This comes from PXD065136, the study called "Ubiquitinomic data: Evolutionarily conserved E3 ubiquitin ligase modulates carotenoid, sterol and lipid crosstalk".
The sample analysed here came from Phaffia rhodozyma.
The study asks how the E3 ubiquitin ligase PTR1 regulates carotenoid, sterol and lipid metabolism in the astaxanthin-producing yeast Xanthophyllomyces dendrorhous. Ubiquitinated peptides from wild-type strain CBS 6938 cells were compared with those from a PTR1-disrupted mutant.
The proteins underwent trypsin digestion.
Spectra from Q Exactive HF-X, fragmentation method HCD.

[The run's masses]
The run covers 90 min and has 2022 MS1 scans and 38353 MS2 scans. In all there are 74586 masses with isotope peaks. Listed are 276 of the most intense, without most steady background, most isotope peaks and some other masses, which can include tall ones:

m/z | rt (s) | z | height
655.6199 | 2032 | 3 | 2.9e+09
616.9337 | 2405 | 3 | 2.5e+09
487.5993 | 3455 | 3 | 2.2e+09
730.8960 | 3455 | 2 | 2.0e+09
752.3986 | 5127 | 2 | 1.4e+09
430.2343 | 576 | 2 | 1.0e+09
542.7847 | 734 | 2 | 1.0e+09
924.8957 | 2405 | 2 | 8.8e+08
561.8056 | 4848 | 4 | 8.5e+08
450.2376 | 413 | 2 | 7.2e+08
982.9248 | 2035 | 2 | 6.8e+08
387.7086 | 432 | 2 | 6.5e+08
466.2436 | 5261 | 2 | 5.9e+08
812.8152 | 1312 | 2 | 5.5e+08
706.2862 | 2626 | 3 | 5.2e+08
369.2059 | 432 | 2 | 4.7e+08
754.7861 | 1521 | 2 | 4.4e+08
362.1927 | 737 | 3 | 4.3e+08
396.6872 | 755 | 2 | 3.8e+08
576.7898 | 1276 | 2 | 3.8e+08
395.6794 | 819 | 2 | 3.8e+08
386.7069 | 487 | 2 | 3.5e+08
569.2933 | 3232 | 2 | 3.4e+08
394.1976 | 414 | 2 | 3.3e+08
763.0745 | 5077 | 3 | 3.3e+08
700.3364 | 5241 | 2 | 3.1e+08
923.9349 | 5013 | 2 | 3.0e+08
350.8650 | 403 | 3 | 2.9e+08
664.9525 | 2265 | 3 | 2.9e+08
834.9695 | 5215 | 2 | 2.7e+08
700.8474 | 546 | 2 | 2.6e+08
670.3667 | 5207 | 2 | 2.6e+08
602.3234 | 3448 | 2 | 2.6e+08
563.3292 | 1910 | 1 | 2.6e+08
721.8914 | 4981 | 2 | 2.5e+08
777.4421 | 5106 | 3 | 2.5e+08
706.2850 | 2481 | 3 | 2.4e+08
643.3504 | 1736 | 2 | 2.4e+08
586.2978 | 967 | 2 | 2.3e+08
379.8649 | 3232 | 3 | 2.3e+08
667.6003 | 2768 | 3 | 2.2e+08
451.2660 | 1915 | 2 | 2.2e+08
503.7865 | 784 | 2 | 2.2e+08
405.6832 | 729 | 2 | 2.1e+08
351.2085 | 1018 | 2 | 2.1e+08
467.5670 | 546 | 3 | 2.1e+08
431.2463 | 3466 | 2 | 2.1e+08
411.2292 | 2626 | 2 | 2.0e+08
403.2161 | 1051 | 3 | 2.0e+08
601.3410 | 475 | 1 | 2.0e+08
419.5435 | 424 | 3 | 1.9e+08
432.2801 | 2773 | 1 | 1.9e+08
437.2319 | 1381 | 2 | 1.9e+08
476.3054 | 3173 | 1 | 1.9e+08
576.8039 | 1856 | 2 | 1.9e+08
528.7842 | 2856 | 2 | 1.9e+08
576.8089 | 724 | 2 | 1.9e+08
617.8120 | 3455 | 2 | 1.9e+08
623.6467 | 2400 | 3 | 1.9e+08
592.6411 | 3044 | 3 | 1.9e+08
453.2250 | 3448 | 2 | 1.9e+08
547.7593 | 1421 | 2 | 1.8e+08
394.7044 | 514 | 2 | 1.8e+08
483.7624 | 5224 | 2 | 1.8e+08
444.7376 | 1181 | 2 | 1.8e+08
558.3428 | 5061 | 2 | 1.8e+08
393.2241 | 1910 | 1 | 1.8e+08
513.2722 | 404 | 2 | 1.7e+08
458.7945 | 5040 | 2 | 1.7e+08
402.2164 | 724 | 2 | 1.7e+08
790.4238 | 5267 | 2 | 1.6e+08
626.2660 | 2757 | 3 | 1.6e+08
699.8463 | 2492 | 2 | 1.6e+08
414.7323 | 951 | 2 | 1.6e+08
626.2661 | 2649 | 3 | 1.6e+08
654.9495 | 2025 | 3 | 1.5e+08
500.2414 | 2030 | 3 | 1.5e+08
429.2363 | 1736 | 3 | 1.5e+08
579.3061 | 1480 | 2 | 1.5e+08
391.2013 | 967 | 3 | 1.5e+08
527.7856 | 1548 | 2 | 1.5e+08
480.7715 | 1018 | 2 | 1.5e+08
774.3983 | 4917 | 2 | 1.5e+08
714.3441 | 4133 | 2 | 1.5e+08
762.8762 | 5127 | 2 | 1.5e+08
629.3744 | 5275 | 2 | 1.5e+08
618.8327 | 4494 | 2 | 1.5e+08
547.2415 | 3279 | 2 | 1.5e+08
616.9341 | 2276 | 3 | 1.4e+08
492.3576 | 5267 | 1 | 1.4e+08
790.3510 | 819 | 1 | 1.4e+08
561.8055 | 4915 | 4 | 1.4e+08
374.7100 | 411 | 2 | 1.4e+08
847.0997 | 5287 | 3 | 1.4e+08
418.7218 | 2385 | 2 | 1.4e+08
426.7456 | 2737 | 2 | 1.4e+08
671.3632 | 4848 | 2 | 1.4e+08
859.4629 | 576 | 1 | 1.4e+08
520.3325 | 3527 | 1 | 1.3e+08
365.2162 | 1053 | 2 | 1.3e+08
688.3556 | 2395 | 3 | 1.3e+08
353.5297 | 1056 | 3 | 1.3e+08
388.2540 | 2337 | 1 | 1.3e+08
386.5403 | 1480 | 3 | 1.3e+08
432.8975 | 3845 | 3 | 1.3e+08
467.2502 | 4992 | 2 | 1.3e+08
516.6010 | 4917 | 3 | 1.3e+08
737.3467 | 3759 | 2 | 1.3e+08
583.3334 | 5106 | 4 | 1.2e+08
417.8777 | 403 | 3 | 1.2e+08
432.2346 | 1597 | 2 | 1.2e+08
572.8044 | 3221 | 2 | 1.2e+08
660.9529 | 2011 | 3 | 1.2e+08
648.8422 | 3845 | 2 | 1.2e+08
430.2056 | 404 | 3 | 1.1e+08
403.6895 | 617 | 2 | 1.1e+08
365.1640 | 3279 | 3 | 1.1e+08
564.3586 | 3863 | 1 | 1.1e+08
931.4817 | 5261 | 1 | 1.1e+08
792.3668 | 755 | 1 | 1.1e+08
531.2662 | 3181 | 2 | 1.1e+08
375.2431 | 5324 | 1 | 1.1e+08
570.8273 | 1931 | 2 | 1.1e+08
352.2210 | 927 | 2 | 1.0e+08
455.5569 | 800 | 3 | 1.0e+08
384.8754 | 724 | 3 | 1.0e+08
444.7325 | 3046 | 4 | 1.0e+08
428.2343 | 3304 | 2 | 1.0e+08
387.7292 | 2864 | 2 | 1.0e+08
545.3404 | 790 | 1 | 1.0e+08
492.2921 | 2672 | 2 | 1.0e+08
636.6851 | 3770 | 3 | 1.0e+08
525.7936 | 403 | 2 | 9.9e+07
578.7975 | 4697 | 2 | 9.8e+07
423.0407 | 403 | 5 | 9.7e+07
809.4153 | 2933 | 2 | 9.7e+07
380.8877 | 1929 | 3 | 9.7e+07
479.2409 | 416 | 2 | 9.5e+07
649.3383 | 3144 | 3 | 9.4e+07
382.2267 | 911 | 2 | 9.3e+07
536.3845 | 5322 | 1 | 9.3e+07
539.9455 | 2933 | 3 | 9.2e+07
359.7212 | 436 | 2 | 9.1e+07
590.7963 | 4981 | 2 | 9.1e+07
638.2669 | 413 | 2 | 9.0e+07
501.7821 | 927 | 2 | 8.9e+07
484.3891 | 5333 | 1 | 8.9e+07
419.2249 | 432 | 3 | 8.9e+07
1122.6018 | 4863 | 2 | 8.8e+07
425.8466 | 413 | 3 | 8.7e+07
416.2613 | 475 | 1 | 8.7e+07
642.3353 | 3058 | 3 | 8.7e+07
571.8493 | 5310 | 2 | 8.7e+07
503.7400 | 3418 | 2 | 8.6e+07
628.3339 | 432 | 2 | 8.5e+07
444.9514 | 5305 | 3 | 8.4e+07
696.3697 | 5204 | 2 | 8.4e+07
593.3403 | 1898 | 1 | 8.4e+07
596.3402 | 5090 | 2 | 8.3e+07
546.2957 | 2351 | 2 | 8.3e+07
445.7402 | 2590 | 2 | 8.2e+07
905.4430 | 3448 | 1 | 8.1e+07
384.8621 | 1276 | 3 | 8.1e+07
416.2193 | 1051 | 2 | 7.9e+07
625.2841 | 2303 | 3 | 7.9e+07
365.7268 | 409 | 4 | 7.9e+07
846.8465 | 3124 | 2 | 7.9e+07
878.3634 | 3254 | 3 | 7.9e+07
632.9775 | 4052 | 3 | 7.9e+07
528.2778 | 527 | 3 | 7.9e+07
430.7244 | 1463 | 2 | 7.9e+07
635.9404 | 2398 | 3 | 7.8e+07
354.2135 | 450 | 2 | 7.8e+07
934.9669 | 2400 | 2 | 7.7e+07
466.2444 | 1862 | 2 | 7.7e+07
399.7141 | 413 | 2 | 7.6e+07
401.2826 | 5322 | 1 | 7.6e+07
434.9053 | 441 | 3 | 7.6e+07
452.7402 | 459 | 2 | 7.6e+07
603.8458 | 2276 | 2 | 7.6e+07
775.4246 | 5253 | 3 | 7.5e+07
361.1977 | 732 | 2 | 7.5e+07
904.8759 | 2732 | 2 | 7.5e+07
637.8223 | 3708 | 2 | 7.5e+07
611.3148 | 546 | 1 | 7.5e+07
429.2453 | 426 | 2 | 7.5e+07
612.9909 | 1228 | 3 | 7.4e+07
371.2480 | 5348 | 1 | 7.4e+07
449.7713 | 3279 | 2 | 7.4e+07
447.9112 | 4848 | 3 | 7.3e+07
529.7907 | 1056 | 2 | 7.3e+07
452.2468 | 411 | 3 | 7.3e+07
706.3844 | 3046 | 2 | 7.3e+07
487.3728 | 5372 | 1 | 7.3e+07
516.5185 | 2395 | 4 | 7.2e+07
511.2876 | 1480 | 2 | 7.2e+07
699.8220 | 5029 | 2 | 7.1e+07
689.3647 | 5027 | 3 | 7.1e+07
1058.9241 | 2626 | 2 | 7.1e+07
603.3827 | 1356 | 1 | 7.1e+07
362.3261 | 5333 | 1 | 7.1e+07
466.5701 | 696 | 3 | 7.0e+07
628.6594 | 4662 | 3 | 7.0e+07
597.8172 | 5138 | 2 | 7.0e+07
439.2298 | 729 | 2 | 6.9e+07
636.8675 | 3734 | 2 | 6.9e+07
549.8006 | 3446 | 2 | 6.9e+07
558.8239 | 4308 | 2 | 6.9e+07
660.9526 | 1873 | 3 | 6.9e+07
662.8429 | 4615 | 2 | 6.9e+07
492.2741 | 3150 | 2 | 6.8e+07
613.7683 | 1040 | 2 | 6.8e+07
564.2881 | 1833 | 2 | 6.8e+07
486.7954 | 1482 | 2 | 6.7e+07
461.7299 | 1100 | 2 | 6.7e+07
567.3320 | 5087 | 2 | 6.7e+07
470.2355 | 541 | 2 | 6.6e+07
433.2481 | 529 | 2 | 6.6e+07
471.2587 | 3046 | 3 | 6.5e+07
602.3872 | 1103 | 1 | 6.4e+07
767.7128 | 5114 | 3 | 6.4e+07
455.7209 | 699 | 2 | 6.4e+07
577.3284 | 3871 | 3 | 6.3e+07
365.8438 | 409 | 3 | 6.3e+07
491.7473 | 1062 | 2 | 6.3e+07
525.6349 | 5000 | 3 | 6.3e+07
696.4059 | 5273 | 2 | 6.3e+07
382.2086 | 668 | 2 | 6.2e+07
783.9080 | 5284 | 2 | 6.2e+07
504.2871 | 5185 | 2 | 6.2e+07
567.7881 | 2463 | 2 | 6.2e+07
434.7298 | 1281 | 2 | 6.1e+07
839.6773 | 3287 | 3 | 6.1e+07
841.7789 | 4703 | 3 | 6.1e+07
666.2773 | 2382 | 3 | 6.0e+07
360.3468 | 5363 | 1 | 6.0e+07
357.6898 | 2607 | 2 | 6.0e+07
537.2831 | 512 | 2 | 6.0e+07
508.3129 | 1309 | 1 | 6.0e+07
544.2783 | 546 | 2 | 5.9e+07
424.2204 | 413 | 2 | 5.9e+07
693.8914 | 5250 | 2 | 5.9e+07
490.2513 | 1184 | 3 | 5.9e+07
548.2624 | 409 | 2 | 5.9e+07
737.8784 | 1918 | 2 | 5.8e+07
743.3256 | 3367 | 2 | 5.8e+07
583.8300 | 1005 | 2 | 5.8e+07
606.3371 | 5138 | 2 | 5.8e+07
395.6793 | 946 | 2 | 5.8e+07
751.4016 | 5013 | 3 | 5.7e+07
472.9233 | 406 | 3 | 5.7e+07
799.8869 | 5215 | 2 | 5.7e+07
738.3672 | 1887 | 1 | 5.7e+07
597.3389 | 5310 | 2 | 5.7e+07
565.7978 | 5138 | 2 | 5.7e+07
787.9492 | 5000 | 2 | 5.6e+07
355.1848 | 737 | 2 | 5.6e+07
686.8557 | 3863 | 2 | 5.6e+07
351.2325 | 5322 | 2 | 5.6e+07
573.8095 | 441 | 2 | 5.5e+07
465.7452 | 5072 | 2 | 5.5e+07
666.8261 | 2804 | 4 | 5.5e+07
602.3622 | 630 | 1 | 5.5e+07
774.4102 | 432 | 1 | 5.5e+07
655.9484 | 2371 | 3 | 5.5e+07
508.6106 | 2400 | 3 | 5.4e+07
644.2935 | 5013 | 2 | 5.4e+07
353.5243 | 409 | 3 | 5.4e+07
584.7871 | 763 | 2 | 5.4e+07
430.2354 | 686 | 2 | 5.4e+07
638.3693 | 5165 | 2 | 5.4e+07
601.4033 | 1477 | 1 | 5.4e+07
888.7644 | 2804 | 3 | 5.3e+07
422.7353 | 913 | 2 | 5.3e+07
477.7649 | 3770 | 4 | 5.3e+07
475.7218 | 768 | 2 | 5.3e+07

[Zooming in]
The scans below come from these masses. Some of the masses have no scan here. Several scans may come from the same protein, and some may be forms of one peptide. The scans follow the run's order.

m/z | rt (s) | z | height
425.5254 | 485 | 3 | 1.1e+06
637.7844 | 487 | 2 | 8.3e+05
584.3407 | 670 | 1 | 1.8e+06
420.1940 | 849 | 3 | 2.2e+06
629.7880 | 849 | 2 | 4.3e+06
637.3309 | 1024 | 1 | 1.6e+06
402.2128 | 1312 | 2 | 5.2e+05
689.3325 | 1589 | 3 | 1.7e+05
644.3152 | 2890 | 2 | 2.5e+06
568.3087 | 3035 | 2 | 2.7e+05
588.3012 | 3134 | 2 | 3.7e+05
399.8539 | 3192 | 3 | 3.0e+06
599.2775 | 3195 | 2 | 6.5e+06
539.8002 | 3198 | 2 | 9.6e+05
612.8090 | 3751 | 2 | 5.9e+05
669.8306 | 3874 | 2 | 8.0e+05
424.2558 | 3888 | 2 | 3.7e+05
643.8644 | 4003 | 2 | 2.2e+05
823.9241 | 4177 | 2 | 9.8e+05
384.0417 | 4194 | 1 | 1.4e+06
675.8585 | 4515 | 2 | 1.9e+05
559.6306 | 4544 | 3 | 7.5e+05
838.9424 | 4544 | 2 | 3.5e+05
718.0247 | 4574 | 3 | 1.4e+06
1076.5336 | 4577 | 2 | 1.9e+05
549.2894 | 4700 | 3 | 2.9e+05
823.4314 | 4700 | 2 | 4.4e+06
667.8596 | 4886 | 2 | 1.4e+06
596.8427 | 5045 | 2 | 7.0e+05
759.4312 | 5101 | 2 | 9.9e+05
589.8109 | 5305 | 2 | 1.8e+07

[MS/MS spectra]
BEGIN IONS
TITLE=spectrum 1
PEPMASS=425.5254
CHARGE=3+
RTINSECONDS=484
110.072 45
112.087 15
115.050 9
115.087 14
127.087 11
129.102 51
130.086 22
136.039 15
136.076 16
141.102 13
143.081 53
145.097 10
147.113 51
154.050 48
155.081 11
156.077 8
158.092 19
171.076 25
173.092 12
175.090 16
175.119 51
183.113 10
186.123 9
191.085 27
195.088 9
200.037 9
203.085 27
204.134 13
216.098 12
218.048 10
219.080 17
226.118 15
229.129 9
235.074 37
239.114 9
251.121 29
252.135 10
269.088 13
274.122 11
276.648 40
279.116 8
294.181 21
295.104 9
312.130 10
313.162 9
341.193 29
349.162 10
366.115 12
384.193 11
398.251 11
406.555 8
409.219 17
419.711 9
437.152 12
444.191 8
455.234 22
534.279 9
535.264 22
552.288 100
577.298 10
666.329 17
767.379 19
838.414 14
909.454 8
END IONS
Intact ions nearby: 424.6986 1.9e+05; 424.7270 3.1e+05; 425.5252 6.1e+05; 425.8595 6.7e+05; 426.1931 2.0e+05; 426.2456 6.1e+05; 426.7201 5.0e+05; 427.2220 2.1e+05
Sequences that fit:
* SM(+15.99)MAATNPNHGK [probable]
* SMM(+15.99)AATNPNHGK [unlikely]
From: Tubulin beta chain (A0A0F7SGW2, Phaffia rhodozyma)
Fragment matches, taking the likeliest candidate: 552.288 (y5), 147.113 (y1), 129.102 (y1-H2O), 110.072 (imm(H)), 276.648 (y5(2+)), 235.074 (b2), 341.193 (y3), 171.076 (b2-CH4SO), 130.086 (y1-NH3), 535.264 (y5-NH3), 455.234 (y4), 767.379 (y7), 666.329 (y6), 838.414 (y8), 204.134 (y2), 437.152 (b4), 366.115 (b3), 274.122 (MAA internal), 384.193 (y7(2+)), 349.162 (PNH internal), 186.123 (y2-H2O), 419.711 (y8(2+)), 909.454 (y9), 444.191 (b5-CH4SO)

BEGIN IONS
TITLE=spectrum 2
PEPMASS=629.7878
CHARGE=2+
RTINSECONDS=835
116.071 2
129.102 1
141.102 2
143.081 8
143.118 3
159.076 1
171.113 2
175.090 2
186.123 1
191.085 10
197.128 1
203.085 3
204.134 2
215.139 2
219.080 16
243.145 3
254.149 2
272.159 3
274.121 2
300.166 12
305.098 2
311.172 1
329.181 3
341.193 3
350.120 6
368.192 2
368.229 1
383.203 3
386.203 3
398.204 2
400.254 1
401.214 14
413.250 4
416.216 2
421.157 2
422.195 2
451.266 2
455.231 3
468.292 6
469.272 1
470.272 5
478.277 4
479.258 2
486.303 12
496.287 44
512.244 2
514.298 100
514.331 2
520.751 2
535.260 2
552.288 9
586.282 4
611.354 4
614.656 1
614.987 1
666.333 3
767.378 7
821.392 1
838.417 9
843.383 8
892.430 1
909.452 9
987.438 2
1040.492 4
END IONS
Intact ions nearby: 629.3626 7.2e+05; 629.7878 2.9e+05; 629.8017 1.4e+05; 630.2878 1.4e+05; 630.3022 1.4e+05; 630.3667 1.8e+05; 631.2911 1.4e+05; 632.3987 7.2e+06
Against scan 1, this peptide measures about 15.99 Da lighter. The peaks in common include that scan's y2, y3, y4, y5, y6, y7, y8 and y9. Moved by the same mass: that scan's b2 to 219.080, b3 to 350.120, b4 to 421.157.
Sequences that fit:
* SMMAATNPNHGK [confident]
From: Tubulin beta chain (A0A0F7SGW2, Phaffia rhodozyma)
Fragment matches: 219.080 (b2), 191.085 (a2), 909.452 (y9), 838.417 (y8), 552.288 (y5), 767.378 (y7), 350.120 (b3), 1040.492 (y10), 666.333 (y6), 341.193 (y3), 455.231 (y4), 204.134 (y2), 520.751 (y10(2+)), 421.157 (b4), 535.260 (y5-NH3), 274.121 (MAA internal), 129.102 (y1-H2O), 892.430 (y9-NH3), 186.123 (y2-H2O), 821.392 (y8-NH3)

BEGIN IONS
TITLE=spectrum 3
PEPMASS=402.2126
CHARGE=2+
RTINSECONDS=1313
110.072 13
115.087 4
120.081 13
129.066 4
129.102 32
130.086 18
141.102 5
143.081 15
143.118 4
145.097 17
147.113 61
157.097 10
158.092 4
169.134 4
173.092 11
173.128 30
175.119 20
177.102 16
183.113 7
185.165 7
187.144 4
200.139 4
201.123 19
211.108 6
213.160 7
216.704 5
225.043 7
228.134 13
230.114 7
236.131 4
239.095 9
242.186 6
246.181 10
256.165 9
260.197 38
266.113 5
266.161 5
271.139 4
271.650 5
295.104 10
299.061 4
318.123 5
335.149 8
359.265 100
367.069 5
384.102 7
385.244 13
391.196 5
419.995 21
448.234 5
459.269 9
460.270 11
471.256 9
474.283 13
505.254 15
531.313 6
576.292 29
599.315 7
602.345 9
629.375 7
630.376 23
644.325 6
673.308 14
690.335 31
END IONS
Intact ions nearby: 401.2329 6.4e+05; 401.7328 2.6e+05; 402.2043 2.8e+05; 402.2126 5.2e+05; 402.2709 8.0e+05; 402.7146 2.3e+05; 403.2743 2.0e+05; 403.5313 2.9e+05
Sequences that fit:
* INAGIC(+57.02)R [confident]
From: Malate dehydrogenase (A0A0F7SUY4, Phaffia rhodozyma)
Fragment matches: 690.335 (y6), 576.292 (y5), 175.119 (y1), 505.254 (y4), 673.308 (y6-NH3), 228.134 (b2), 335.149 (y2), 211.108 (b2-NH3), 448.234 (y3), 318.123 (y2-NH3), 200.139 (a2), 158.092 (y1-NH3)

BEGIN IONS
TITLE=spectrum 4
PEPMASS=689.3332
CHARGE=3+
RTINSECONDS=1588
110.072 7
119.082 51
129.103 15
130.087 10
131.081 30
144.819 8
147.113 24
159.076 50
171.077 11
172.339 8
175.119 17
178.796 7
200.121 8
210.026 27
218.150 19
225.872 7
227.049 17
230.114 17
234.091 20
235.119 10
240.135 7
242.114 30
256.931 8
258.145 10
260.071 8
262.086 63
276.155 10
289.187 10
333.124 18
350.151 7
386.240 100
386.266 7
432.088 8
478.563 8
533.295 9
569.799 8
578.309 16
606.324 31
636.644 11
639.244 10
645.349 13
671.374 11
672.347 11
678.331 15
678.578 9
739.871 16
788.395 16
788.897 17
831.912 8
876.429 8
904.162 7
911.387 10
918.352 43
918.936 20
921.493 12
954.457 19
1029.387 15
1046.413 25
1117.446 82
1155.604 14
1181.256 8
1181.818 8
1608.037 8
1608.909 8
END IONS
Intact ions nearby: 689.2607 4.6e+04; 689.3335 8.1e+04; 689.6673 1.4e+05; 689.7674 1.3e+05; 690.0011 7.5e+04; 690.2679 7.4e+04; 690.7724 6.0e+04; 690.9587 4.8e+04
Sequences that fit:
* SAASSSPHGEPHSSTIGSIEK [confident]
From: Uncharacterized protein (A0A0F7SMA1, Phaffia rhodozyma)
Fragment matches: 159.076 (b2), 131.081 (a2), 147.113 (y1), 918.936 (y18(2+)), 954.457 (y19(2+)), 788.897 (y15(2+) isotope), 230.114 (b3), 788.395 (y15(2+)), 578.309 (y11(2+)), 739.871 (y14(2+)), 129.103 (y1-H2O), 1155.604 (y11), 921.493 (y9), 636.644 (y19(3+)), 130.087 (y1-NH3), 911.387 (b10), 258.145 (y2-H2O), 276.155 (y2), 533.295 (y5), 831.912 (y16(2+)), 569.799 (y11-NH3(2+)), 110.072 (imm(H))

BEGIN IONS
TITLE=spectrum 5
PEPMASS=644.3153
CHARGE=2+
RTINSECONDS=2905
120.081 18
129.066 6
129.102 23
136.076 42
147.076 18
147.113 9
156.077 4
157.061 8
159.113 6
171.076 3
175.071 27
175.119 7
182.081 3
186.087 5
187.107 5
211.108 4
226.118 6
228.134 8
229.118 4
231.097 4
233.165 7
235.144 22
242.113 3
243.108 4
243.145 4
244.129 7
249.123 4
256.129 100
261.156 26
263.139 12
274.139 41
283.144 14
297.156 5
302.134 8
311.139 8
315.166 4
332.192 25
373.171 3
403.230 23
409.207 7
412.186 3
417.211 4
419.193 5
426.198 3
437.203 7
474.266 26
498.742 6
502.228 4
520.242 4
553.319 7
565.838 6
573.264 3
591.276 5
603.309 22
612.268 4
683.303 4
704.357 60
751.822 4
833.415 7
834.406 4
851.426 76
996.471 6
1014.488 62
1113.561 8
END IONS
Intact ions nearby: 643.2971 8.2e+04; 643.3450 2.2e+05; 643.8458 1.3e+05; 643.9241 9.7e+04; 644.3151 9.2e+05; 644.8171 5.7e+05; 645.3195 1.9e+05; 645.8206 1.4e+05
Sequences that fit:
* SSVYFTEAAANK [confident]
From: Tubulin beta chain (A0A0F7SGW2, Phaffia rhodozyma)
Fragment matches: 256.129 (b3-H2O), 851.426 (y8), 1014.488 (y9), 704.357 (y7), 136.076 (imm(Y)), 274.139 (b3), 175.071 (b2), 261.156 (y2), 474.266 (y5), 332.192 (y3), 403.230 (y4), 129.102 (y1-H2O), 603.309 (y6), 235.144 (VY-CO internal), 120.081 (imm(F)), 147.076 (a2), 283.144 (YF-CO internal), 263.139 (VY internal), 147.113 (y1), 1113.561 (y10), 311.139 (YF internal), 302.134 (TEA internal), 157.061 (b2-H2O), 244.129 (y2-NH3), 437.203 (b4), 833.415 (y8-H2O), 409.207 (a4), 498.742 (y9-H2O(2+)), 159.113 (SV-CO internal), 996.471 (y9-H2O), 186.087 (AN internal), 419.193 (b4-H2O), 187.107 (SV internal), 417.211 (y8-H2O(2+)), 249.123 (FT internal), 834.406 (y8-NH3), 243.145 (y2-H2O), 231.097 (TE internal), 315.166 (y3-NH3), 373.171 (TEAA internal), 412.186 (YFT internal)

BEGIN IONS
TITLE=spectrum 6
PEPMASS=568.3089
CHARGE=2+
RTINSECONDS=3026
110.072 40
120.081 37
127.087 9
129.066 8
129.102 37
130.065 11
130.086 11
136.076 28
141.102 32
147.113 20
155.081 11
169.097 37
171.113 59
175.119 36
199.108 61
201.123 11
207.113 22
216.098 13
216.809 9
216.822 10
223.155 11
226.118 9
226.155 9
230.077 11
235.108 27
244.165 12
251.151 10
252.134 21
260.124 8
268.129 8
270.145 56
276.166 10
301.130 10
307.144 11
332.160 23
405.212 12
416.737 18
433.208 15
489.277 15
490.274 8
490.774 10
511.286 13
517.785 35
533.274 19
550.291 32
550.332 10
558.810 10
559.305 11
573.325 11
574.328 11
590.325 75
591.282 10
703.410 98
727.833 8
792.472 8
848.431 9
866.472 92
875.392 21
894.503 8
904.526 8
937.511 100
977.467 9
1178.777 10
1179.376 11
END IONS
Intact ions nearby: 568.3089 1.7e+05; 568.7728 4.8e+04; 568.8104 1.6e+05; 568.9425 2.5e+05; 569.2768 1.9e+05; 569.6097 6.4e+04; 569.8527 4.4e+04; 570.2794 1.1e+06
Sequences that fit:
* TPAYLTNVTR [confident]
From: SGNH hydrolase-type esterase domain (A0A0F7SFB7, Phaffia rhodozyma)
Fragment matches: 937.511 (y8), 703.410 (y6), 866.472 (y7), 590.325 (y5), 199.108 (b2), 171.113 (a2), 270.145 (b3), 169.097 (PA internal), 175.119 (y1), 517.785 (y9(2+)), 141.102 (PA-CO internal), 136.076 (imm(Y)), 235.108 (AY internal), 332.160 (PAY internal), 207.113 (AY-CO internal), 252.134 (b3-H2O), 433.208 (b4), 489.277 (y4), 216.098 (TN internal), 405.212 (a4), 559.305 (p-H2O(2+)), 201.123 (VT internal), 276.166 (y2)

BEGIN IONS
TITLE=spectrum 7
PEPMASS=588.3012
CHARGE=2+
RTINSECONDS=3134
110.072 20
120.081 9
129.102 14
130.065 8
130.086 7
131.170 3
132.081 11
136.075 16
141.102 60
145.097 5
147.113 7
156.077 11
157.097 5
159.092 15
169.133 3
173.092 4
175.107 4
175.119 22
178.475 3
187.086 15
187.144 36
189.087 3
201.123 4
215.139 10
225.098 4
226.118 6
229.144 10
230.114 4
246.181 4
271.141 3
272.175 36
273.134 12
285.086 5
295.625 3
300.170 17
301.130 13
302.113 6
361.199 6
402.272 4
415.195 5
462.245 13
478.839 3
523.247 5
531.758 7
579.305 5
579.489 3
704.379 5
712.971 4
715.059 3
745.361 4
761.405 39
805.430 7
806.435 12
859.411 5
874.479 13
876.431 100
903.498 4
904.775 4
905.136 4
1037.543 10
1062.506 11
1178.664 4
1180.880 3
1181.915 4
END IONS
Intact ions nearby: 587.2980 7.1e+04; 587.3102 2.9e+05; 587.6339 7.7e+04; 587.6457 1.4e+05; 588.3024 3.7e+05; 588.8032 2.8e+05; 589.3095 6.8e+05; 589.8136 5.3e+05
Sequences that fit:
* LWDGK(+114.04)TWR [confident]
From: Lysyl hydrolase/glycosyltransferase family 25 (A0A0F7SED5, Phaffia rhodozyma)
Fragment matches: 876.431 (y6), 761.405 (y5), 272.175 (a2), 175.119 (y1), 300.170 (b2), 159.092 (imm(W)), 462.245 (y3), 1062.506 (y7), 531.758 (y7(2+)), 361.199 (y2), 302.113 (WD internal), 704.379 (y4), 859.411 (y6-NH3), 523.247 (y7-NH3(2+)), 415.195 (b3)

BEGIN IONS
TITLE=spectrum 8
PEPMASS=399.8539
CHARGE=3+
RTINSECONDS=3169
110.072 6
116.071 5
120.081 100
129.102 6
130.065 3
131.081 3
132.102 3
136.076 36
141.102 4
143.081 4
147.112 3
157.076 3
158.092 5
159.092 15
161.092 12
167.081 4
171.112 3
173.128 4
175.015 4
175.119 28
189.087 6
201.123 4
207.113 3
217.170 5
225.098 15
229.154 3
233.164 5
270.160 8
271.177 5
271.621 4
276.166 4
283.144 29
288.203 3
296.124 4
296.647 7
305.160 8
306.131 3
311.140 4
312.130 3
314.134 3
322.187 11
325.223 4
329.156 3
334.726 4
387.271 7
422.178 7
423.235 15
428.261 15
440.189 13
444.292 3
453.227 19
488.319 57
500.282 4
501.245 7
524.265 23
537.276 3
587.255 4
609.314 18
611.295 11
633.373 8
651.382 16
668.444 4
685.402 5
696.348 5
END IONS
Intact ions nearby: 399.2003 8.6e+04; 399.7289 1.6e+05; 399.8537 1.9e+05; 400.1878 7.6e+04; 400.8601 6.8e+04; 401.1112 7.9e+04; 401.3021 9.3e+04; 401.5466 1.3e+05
Sequences that fit:
* SHSQFSAMFR [confident]
From: Tubulin beta chain (A0A0F7SGW2, Phaffia rhodozyma)
Fragment matches: 120.081 (imm(F)), 175.119 (y1), 524.265 (y4), 453.227 (y3), 225.098 (b2), 440.189 (b4), 611.295 (y5), 322.187 (y2), 305.160 (y2-NH3), 422.178 (b4-H2O), 110.072 (imm(H)), 158.092 (y1-NH3), 587.255 (b5), 312.130 (b3)

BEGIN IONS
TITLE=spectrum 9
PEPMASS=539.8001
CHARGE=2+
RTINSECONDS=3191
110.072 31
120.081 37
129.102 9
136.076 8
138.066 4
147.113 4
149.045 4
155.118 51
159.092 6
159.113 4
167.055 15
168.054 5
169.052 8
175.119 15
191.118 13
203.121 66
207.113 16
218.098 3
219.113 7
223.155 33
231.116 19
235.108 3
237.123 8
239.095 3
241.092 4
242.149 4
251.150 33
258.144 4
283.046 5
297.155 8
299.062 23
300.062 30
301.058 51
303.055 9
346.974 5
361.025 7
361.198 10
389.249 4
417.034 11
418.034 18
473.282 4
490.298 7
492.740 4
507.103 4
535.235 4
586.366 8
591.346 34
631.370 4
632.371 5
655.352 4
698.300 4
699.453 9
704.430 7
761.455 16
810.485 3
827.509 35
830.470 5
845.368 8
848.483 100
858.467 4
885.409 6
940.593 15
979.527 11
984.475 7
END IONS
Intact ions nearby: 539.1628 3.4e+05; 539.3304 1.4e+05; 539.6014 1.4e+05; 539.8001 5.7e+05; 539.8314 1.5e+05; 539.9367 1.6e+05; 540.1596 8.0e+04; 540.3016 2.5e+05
Sequences that fit:
* VMSGITTTLR [confident]
From: Tubulin beta chain (A0A0F7SGW2, Phaffia rhodozyma)
Fragment matches: 848.483 (y8), 203.121 (a2), 591.346 (y5), 231.116 (b2), 761.455 (y7), 175.119 (y1), 979.527 (y9), 704.430 (y6), 490.298 (y4), 830.470 (y8-H2O), 258.144 (SGI internal), 389.249 (y3)
Probable co-eluting peptide: HLQILLANR/2 at m/z 539.33, with 251.150 (b2), 473.282 (y4), 586.366 (y5), 699.453 (y6), 827.509 (y7), 940.593 (y8)

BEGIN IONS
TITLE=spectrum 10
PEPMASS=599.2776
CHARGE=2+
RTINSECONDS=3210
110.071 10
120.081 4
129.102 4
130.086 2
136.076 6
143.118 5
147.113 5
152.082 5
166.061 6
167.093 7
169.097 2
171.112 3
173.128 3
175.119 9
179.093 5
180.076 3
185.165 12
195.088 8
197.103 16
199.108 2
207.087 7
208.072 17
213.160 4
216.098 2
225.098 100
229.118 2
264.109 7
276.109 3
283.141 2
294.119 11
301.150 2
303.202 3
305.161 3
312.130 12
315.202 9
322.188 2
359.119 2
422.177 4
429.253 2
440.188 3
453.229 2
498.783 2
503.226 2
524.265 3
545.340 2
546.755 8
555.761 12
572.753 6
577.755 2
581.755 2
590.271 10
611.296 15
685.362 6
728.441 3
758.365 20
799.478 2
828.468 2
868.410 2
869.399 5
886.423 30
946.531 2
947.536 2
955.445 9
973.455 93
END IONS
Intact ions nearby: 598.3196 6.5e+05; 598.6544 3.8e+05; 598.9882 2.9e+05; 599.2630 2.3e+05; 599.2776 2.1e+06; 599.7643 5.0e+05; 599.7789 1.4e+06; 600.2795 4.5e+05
The same neutral mass as scan 8, at another charge. Recurring here: that scan's b2, b3, b4, y1, y2, y3, y4 and y5.
Sequences that fit:
* SHSQFSAMFR [confident]
From: Tubulin beta chain (A0A0F7SGW2, Phaffia rhodozyma)
Fragment matches: 225.098 (b2), 973.455 (y8), 886.423 (y7), 758.365 (y6), 197.103 (a2), 611.296 (y5), 555.761 (y9(2+)), 312.130 (b3), 294.119 (b3-H2O), 110.071 (imm(H)), 590.271 (p-H2O(2+)), 955.445 (y8-H2O), 175.119 (y1), 546.755 (y9-H2O(2+)), 207.087 (b2-H2O), 869.399 (y7-NH3), 120.081 (imm(F)), 422.177 (b4-H2O), 524.265 (y4), 440.188 (b4), 305.161 (y2-NH3), 216.098 (SQ internal), 322.188 (y2), 868.410 (y7-H2O), 453.229 (y3)

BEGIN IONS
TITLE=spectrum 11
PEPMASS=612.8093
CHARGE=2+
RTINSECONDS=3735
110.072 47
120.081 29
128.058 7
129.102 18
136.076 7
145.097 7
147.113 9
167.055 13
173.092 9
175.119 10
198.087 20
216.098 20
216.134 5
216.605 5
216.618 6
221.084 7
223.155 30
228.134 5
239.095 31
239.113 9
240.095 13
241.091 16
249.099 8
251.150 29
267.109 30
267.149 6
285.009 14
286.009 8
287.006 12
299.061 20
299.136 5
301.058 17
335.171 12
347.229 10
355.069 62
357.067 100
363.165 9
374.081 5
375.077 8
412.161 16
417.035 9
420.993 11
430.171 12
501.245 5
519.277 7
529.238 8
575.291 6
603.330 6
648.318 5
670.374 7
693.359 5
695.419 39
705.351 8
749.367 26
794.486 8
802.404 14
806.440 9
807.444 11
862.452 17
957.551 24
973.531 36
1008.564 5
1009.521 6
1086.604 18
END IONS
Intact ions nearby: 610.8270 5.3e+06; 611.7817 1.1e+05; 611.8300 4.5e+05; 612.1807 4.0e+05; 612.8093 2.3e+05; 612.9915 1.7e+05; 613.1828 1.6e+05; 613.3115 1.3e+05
Sequences that fit:
* GSAFITEGDSKL [confident]
From: Malate dehydrogenase (A0A0F7SUY4, Phaffia rhodozyma)
Fragment matches: 120.081 (imm(F)), 749.367 (y7), 216.098 (b3), 198.087 (b3-H2O), 862.452 (y8), 335.171 (a4), 347.229 (y3), 363.165 (b4), 519.277 (y5), 1009.521 (y9), 575.291 (y11-H2O(2+)), 648.318 (y6)

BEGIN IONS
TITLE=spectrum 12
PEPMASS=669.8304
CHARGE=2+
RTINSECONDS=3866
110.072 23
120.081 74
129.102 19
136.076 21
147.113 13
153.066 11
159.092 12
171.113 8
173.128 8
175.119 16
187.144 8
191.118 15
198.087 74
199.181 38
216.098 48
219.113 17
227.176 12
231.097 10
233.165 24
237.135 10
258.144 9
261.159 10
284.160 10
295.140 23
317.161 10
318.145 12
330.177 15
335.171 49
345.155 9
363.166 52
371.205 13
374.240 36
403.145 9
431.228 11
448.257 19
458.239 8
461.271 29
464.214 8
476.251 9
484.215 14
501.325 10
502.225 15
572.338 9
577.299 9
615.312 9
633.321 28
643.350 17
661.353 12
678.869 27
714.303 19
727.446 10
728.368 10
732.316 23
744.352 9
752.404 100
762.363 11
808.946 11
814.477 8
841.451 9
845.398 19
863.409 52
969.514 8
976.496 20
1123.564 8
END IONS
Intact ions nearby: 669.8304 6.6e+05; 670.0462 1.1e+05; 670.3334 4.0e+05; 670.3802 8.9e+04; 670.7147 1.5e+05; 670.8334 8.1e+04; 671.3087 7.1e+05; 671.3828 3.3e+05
Relative to scan 11, this peptide measures about 114.04 Da heavier. Shared peaks include scan 11's b3 and b4. Shifted by that mass: scan 11's y3 to 461.271, y5 to 633.321, y6 to 762.363, y7 to 863.409, y8 to 976.496.
Sequences that fit:
* GSAFITEGDSK(+114.04)L [confident]
From: Malate dehydrogenase (A0A0F7SUY4, Phaffia rhodozyma)
Fragment matches: 198.087 (b3-H2O), 120.081 (imm(F)), 863.409 (y7), 363.166 (b4), 335.171 (a4), 216.098 (b3), 374.240 (y2), 461.271 (y3), 633.321 (y5), 976.496 (y8), 448.257 (a5), 845.398 (y7-H2O), 502.225 (GDSK(+114.04) internal), 762.363 (y6), 615.312 (y5-H2O), 744.352 (y6-H2O), 345.155 (b4-H2O), 403.145 (TEGD internal), 577.299 (b6), 476.251 (b5), 458.239 (b5-H2O), 1123.564 (y9)

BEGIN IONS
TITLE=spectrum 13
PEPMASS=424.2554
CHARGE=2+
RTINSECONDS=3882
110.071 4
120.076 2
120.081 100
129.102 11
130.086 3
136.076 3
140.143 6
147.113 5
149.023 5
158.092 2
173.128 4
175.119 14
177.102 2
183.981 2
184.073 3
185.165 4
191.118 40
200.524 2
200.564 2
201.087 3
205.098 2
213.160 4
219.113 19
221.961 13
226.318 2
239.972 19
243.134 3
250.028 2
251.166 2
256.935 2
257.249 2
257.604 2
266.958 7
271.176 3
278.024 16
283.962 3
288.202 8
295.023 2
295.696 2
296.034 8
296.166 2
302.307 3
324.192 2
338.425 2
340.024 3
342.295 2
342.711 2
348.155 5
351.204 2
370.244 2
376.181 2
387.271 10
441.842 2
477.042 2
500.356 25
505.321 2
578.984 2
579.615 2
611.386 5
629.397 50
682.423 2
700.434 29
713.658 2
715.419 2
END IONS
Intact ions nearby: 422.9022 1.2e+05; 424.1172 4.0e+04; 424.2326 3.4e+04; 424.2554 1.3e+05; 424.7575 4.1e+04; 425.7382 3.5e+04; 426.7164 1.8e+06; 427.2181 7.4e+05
Sequences that fit:
* FAELVIR [confident]
From: Malate dehydrogenase (A0A0F7SUY4, Phaffia rhodozyma)
Fragment matches: 120.081 (imm(F)), 629.397 (y5), 191.118 (a2), 700.434 (y6), 500.356 (y4), 219.113 (b2), 175.119 (y1), 387.271 (y3), 288.202 (y2), 611.386 (y5-H2O), 348.155 (b3), 185.165 (LV-CO internal), 213.160 (LV internal), 271.176 (y2-NH3), 201.087 (AE internal), 243.134 (EL internal), 158.092 (y1-NH3), 370.244 (y3-NH3), 682.423 (y6-H2O)

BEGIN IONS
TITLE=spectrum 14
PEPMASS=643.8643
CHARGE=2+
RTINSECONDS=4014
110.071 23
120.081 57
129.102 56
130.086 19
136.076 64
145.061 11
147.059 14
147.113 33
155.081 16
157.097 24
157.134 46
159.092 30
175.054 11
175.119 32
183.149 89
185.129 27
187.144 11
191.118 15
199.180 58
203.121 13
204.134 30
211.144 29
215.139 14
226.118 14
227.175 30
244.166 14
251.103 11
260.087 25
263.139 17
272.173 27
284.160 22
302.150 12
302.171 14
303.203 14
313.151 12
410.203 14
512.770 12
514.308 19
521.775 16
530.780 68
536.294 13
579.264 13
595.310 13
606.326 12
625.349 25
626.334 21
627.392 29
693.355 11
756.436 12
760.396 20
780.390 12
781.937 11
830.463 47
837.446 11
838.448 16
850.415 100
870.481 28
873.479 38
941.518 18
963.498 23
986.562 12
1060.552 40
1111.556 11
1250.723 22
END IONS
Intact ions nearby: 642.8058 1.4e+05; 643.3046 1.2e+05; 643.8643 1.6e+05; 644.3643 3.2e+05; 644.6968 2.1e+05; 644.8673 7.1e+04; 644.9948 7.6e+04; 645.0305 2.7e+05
Sequences that fit:
* ILPIGTISESEK [probable]
From: Malate dehydrogenase (A0A0F7SUY4, Phaffia rhodozyma)
Fragment matches: 850.415 (y8), 530.780 (y10(2+)), 199.180 (a2), 129.102 (y1-H2O), 1060.552 (y10), 147.113 (y1), 227.175 (b2), 963.498 (y9), 284.160 (TIS-H2O internal), 130.086 (y1-NH3), 521.775 (y10-H2O(2+)), 302.171 (TIS internal), 579.264 (y5)

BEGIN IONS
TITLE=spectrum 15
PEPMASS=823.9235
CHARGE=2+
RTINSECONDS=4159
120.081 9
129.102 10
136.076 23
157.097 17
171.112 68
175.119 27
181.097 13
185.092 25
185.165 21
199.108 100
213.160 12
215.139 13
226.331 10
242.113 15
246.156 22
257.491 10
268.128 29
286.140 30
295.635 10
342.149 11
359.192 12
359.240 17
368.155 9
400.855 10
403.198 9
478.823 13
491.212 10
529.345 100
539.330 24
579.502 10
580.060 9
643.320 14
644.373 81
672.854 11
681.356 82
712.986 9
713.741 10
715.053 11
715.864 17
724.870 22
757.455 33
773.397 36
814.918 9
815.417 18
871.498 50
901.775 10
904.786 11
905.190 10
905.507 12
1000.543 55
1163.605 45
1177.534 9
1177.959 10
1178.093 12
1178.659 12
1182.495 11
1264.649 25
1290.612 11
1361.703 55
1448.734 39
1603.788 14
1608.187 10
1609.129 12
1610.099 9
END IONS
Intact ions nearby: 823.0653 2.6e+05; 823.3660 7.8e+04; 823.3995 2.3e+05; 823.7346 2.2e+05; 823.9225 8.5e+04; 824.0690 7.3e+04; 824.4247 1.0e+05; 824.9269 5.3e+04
Sequences that fit:
* TPSPTYENLN(+0.98)GIIAR [confident]
From: Tubulin beta chain (A0A0F7SGW2, Phaffia rhodozyma)
Fragment matches: 529.345 (y5), 199.108 (b2), 681.356 (y12(2+)), 644.373 (y6), 171.112 (a2), 1361.703 (y12), 1000.543 (y9), 871.498 (y8), 1163.605 (y10), 1448.734 (y13), 773.397 (y14(2+)), 757.455 (y7), 286.140 (b3), 268.128 (b3-H2O), 175.119 (y1), 185.092 (PS internal), 1264.649 (y11), 136.076 (imm(Y)), 246.156 (y2), 724.870 (y13(2+)), 815.417 (p-H2O(2+) isotope), 359.240 (y3), 715.864 (y13-H2O(2+)), 157.097 (PS-CO internal), 181.097 (b2-H2O), 491.212 (PTYE internal), 814.918 (p-H2O(2+))

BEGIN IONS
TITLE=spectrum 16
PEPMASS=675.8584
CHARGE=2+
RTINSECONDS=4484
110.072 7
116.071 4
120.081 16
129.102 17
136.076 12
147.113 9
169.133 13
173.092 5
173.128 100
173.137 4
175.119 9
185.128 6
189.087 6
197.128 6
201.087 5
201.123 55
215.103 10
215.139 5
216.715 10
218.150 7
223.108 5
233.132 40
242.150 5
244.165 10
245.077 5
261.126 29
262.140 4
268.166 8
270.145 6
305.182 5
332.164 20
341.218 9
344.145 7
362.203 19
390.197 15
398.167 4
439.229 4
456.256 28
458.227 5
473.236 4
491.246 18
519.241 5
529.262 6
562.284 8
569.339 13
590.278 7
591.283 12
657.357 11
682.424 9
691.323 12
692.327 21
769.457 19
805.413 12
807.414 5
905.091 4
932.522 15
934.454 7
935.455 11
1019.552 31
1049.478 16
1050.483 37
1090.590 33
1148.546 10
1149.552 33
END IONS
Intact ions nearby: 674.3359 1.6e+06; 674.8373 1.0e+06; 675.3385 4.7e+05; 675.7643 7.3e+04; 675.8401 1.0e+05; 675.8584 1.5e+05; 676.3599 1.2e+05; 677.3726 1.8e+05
Sequences that fit:
* M(+15.99)LASYSILPSPR [confident]
From: Tubulin beta chain (A0A0F7SGW2, Phaffia rhodozyma)
Fragment matches: 233.132 (a2), 1090.590 (y10), 1019.552 (y9), 261.126 (b2), 456.256 (y4), 332.164 (b3), 769.457 (y7), 932.522 (y8), 569.339 (y5), 136.076 (imm(Y)), 175.119 (y1), 682.424 (y6), 268.166 (b3-CH4SO), 197.128 (b2-CH4SO), 439.229 (y4-NH3)
Probable co-eluting peptide: SIVDELTAEGADK/2 at m/z 674.34, with 147.113 (y1), 201.123 (b2), 262.140 (y2), 390.197 (y4), 519.241 (y5), 590.278 (y6), 691.323 (y7)

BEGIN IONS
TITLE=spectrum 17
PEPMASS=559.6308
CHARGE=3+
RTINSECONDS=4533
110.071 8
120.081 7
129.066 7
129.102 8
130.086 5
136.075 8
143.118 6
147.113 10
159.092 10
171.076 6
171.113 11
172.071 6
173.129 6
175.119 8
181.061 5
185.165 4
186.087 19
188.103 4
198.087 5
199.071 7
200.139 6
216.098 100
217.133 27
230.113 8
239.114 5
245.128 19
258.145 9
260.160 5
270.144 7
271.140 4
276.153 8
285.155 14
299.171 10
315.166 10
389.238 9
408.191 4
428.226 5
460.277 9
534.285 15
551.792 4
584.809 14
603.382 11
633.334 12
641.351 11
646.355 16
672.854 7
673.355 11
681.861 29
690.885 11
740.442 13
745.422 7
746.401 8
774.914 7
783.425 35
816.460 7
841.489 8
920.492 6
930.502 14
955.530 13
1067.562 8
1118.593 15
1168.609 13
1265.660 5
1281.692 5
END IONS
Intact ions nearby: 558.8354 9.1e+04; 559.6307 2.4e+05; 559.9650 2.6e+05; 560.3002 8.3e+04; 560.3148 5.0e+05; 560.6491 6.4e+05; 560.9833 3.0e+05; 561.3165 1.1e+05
Sequences that fit:
* TNVPFYNTHTLLTR [confident]
From: Rho GTPase-activating protein (A0A0F7SIB0, Phaffia rhodozyma)
Fragment matches: 216.098 (b2), 681.861 (y11(2+)), 1118.593 (y9), 740.442 (y6), 955.530 (y8), 633.334 (y10(2+)), 673.355 (y11-NH3(2+)), 603.382 (y5), 315.166 (b3), 110.071 (imm(H)), 175.119 (y1), 841.489 (y7), 136.075 (imm(Y)), 199.071 (b2-NH3), 672.854 (y11-H2O(2+)), 120.081 (imm(F)), 198.087 (b2-H2O), 1265.660 (y10), 188.103 (a2), 408.191 (PFY internal)

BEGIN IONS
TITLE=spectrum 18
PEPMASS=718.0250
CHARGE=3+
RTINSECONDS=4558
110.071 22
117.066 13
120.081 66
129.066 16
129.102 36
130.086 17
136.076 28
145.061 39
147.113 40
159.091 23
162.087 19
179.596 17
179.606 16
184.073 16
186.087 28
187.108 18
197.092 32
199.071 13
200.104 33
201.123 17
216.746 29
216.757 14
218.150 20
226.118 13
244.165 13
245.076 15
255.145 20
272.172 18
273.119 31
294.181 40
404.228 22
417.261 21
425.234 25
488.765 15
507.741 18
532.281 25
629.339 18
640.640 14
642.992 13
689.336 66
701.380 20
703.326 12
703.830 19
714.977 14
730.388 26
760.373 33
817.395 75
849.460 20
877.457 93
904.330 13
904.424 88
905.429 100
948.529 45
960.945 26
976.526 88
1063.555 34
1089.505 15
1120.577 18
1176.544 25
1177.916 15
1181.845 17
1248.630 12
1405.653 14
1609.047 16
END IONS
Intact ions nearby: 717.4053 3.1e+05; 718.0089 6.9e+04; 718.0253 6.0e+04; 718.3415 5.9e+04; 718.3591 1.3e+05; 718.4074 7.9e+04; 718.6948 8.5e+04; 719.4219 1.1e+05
Sequences that fit:
* LFRPDTFVSGQSGAGNNWAK [confident]
From: Tubulin beta chain (A0A0F7SGW2, Phaffia rhodozyma)
Fragment matches: 905.429 (y9 isotope), 877.457 (b7), 904.424 (y9), 976.526 (b8), 817.395 (y8), 120.081 (imm(F)), 689.336 (y6), 948.529 (a8), 147.113 (y1), 145.061 (SG internal), 129.102 (y1-H2O), 1063.555 (b9), 760.373 (y7), 273.119 (SGQ internal), 186.087 (GQ internal), 730.388 (b6), 532.281 (b9(2+)), 1176.544 (y12), 159.091 (imm(W)), 404.228 (y3), 417.261 (b3), 849.460 (a7), 218.150 (y2), 703.830 (y14-NH3(2+) isotope), 187.108 (VS internal), 507.741 (y10-H2O(2+)), 1120.577 (b10), 629.339 (b5), 130.086 (y1-NH3), 201.123 (y2-NH3), 129.066 (GA internal), 488.765 (b8(2+)), 1089.505 (y11), 1405.653 (y14-NH3), 117.066 (SG-CO internal), 703.326 (y14-NH3(2+)), 1248.630 (b11)

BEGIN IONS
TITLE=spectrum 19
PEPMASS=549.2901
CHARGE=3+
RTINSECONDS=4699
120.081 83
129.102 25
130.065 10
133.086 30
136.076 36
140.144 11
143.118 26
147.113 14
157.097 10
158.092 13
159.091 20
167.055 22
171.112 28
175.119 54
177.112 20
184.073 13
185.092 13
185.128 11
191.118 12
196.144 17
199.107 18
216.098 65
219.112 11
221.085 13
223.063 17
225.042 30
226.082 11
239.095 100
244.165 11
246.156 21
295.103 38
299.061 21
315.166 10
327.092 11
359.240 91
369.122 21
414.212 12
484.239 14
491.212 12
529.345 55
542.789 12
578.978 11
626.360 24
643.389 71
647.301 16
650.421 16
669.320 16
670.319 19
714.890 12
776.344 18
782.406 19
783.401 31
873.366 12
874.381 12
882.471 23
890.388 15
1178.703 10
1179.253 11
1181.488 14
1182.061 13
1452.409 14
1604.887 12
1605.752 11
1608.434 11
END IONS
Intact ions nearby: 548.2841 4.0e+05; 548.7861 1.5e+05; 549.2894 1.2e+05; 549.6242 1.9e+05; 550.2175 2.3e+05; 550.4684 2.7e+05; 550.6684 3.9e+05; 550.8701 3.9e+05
Compared with scan 15, this peptide measures about 0.98 Da lighter. Recurring here: scan 15's b2, y1, y2, y3 and y5. Moved by the same mass: that scan's y6 to 643.389.
Sequences that fit:
* TPSPTYENLNGIIAR [confident]
From: Tubulin beta chain (A0A0F7SGW2, Phaffia rhodozyma)
Fragment matches: 359.240 (y3), 643.389 (y6), 529.345 (y5), 175.119 (y1), 136.076 (imm(Y)), 171.112 (a2), 626.360 (y6-NH3), 246.156 (y2), 776.344 (b7), 199.107 (b2), 647.301 (b6), 890.388 (b8), 484.239 (b5), 158.092 (y1-NH3), 873.366 (b8-NH3), 491.212 (PTYE internal)

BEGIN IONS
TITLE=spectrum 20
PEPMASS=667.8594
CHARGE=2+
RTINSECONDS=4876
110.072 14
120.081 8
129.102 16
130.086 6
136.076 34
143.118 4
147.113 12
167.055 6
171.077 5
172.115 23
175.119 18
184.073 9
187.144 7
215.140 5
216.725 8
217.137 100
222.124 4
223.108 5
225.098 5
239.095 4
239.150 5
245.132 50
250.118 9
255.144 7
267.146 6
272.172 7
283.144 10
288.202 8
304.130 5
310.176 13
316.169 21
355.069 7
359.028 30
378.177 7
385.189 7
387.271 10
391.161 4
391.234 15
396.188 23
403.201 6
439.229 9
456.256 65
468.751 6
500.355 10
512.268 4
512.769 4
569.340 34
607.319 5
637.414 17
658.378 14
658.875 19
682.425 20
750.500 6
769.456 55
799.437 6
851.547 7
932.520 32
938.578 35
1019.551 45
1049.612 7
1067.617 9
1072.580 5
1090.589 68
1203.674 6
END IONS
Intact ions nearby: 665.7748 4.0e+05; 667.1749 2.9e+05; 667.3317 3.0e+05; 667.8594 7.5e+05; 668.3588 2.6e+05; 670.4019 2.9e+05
Against scan 16, the neutral mass is about 16.00 Da lighter. The peaks in common include scan 16's y1, y4, y5, y6, y7, y8, y9 and y10. Shifted by that mass: scan 16's b2 to 245.132, b3 to 316.169.
Sequences that fit:
* MLASYSILPSPR [confident]
From: Tubulin beta chain (A0A0F7SGW2, Phaffia rhodozyma)
Fragment matches: 217.137 (a2), 1090.589 (y10), 456.256 (y4), 769.456 (y7), 245.132 (b2), 1019.551 (y9), 569.340 (y5), 136.076 (imm(Y)), 932.520 (y8), 316.169 (b3), 682.425 (y6), 175.119 (y1), 439.229 (y4-NH3), 255.144 (y2-NH3), 385.189 (b4-H2O), 272.172 (y2), 1203.674 (y11), 403.201 (b4), 1072.580 (y10-H2O)

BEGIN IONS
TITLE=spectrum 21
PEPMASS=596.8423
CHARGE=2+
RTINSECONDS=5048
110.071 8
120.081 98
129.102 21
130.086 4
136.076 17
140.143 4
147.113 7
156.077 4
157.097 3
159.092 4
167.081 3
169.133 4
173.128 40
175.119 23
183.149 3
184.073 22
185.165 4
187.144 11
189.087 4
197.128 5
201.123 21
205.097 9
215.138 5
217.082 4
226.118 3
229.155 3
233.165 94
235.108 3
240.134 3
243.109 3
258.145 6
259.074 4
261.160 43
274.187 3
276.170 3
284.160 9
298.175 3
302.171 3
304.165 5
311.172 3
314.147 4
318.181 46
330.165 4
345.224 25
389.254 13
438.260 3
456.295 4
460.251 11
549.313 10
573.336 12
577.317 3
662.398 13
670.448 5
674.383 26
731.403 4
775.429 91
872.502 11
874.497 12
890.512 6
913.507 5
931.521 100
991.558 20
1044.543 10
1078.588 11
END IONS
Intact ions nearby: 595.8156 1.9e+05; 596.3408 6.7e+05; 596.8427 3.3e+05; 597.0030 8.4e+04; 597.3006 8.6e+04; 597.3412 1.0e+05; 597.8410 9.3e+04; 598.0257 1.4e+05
Sequences that fit:
* LFGVTTLDAVR at M+1 [confident]
From: Malate dehydrogenase (A0A0F7SUY4, Phaffia rhodozyma)
Fragment matches: 931.521 (y9), 120.081 (imm(F)), 233.165 (a2), 775.429 (y7), 318.181 (b3), 261.160 (b2), 173.128 (VT-CO internal), 674.383 (y6), 345.224 (y3), 175.119 (y1), 201.123 (VT internal), 129.102 (GV-CO internal), 573.336 (y5), 874.497 (y8), 1078.588 (y10), 187.144 (TL-CO internal), 460.251 (y4), 205.097 (FG internal), 284.160 (VTT-H2O internal), 258.145 (GVT internal), 197.128 (TL-H2O internal), 304.165 (FGV internal), 913.507 (y9-H2O), 215.138 (TL internal), 330.165 (TLD internal), 157.097 (GV internal), 240.134 (GVT-H2O internal), 274.187 (y2), 302.171 (VTT internal)

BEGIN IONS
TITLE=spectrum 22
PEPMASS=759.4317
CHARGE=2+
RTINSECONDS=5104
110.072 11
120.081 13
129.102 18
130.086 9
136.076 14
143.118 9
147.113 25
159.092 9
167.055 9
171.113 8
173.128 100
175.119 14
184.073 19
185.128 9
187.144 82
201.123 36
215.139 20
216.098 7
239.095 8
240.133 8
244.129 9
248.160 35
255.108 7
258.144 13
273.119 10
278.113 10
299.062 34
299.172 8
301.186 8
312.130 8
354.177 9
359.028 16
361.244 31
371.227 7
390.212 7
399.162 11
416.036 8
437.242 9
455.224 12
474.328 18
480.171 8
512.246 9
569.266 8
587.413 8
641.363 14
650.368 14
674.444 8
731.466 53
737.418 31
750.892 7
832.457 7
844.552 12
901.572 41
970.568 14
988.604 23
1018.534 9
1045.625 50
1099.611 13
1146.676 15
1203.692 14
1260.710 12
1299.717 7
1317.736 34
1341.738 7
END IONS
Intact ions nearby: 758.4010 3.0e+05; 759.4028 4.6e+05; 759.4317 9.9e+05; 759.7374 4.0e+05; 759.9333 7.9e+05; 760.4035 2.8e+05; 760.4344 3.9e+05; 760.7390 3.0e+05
Sequences that fit:
* SLGGGTGSGLGSLLLTK [confident]
From: Tubulin beta chain (A0A0F7SGW2, Phaffia rhodozyma)
Fragment matches: 173.128 (a2), 187.144 (LT-CO internal), 731.466 (y7), 1045.625 (y11), 901.572 (y9), 201.123 (b2), 248.160 (y2), 1317.736 (y15), 361.244 (y3), 147.113 (y1), 988.604 (y10), 215.139 (LT internal), 474.328 (y4), 129.102 (y1-H2O), 1146.676 (y12), 650.368 (y15-H2O(2+)), 1203.692 (y13), 258.144 (b3), 1260.710 (y14), 844.552 (y8), 455.224 (b6-H2O), 273.119 (GGGT internal), 354.177 (b5-H2O), 130.086 (y1-NH3), 512.246 (b7-H2O), 143.118 (LG-CO internal), 171.113 (LG internal), 674.444 (y6), 240.133 (b3-H2O), 587.413 (y5), 1299.717 (y15-H2O), 216.098 (GGT internal), 371.227 (LGSL internal)

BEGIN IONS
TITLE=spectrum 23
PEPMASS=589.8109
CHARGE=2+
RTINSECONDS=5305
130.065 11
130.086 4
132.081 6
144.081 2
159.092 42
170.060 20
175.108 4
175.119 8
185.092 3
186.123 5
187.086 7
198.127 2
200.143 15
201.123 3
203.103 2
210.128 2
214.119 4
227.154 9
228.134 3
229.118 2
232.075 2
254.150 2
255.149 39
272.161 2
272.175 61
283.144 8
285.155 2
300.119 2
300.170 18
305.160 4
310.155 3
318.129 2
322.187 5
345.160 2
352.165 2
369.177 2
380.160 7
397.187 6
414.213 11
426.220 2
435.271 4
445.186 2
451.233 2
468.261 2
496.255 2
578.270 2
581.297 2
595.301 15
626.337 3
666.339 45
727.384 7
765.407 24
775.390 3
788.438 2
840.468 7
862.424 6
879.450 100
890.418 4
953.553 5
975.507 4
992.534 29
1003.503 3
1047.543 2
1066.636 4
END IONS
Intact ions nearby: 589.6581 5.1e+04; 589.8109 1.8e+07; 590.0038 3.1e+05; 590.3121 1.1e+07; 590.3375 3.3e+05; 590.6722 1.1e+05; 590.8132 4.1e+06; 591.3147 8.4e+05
Sequences that fit:
* WLNVAC(+57.02)IFR [confident]
From: Tubulin beta chain (A0A0F7SGW2, Phaffia rhodozyma)
Fragment matches: 879.450 (y7), 272.175 (a2), 666.339 (y5), 159.092 (imm(W)), 992.534 (y8), 765.407 (y6), 300.170 (b2), 595.301 (y4), 414.213 (b3), 175.119 (y1), 862.424 (y7-NH3), 397.187 (b3-NH3), 322.187 (y2), 186.123 (NV-CO internal), 305.160 (y2-NH3), 975.507 (y8-NH3), 214.119 (NV internal), 435.271 (y3), 228.134 (LN internal), 445.186 (NVAC(+57.02) internal), 232.075 (AC(+57.02) internal), 345.160 (AC(+57.02)I internal), 581.297 (p-NH3(2+)), 578.270 (y4-NH3), 285.155 (NVA internal), 496.255 (b4-NH3)

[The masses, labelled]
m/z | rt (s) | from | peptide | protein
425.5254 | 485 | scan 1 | SM(+15.99)MAATNPNHGK (site uncertain) | Tubulin beta chain (A0A0F7SGW2)
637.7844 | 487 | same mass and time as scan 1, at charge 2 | SM(+15.99)MAATNPNHGK (site uncertain) | Tubulin beta chain (A0A0F7SGW2)
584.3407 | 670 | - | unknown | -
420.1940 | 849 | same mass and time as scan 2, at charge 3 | SMMAATNPNHGK | Tubulin beta chain (A0A0F7SGW2)
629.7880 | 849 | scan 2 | SMMAATNPNHGK | Tubulin beta chain (A0A0F7SGW2)
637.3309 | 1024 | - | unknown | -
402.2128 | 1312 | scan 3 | INAGIC(+57.02)R | Malate dehydrogenase (A0A0F7SUY4)
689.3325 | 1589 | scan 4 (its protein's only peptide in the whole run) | SAASSSPHGEPHSSTIGSIEK | Uncharacterized protein (A0A0F7SMA1) (rests on one peptide)
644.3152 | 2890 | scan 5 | SSVYFTEAAANK | Tubulin beta chain (A0A0F7SGW2)
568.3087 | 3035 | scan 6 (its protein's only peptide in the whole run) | TPAYLTNVTR | SGNH hydrolase-type esterase domain (A0A0F7SFB7) (rests on one peptide)
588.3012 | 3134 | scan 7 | LWDGK(+114.04)TWR | Lysyl hydrolase/glycosyltransferase family 25 (A0A0F7SED5)
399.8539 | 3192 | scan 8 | SHSQFSAMFR | Tubulin beta chain (A0A0F7SGW2)
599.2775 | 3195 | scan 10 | SHSQFSAMFR | Tubulin beta chain (A0A0F7SGW2)
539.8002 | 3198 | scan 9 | VMSGITTTLR | Tubulin beta chain (A0A0F7SGW2)
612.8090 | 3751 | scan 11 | GSAFITEGDSKL | Malate dehydrogenase (A0A0F7SUY4)
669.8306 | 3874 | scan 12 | GSAFITEGDSK(+114.04)L | Malate dehydrogenase (A0A0F7SUY4)
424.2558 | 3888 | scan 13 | FAELVIR | Malate dehydrogenase (A0A0F7SUY4)
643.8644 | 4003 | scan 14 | ILPIGTISESEK | Malate dehydrogenase (A0A0F7SUY4)
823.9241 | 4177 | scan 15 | TPSPTYENLN(+0.98)GIIAR | Tubulin beta chain (A0A0F7SGW2)
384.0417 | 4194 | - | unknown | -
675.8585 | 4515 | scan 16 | M(+15.99)LASYSILPSPR | Tubulin beta chain (A0A0F7SGW2)
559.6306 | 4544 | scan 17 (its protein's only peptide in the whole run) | TNVPFYNTHTLLTR | Rho GTPase-activating protein (A0A0F7SIB0) (rests on one peptide)
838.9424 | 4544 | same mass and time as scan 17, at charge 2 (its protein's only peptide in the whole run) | TNVPFYNTHTLLTR | Rho GTPase-activating protein (A0A0F7SIB0) (rests on one peptide)
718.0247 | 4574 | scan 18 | LFRPDTFVSGQSGAGNNWAK | Tubulin beta chain (A0A0F7SGW2)
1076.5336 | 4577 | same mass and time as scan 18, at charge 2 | LFRPDTFVSGQSGAGNNWAK | Tubulin beta chain (A0A0F7SGW2)
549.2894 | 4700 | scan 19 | TPSPTYENLNGIIAR | Tubulin beta chain (A0A0F7SGW2)
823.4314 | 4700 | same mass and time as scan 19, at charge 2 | TPSPTYENLNGIIAR | Tubulin beta chain (A0A0F7SGW2)
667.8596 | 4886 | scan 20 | MLASYSILPSPR | Tubulin beta chain (A0A0F7SGW2)
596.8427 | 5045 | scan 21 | LFGVTTLDAVR at M+1 | Malate dehydrogenase (A0A0F7SUY4)
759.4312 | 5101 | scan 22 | SLGGGTGSGLGSLLLTK | Tubulin beta chain (A0A0F7SGW2)
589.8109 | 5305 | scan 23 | WLNVAC(+57.02)IFR | Tubulin beta chain (A0A0F7SGW2)

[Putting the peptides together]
- Scans 1, 2, 5, 8, 9, 10, 15, 16, 18, 19, 20, 22 and 23: 9 peptides of Tubulin beta chain (A0A0F7SGW2, Phaffia rhodozyma). These scans cover residues 37-48, 74-93, 128-144, 153-164, 207-231, 288-308 and 372-381 of its 443 residues.
- Scans 3, 11, 12, 13, 14 and 21: 5 peptides of Malate dehydrogenase (A0A0F7SUY4, Phaffia rhodozyma). These scans cover residues 92-98, 142-152, 240-246, 298-309 and 326-337 of its 337 residues.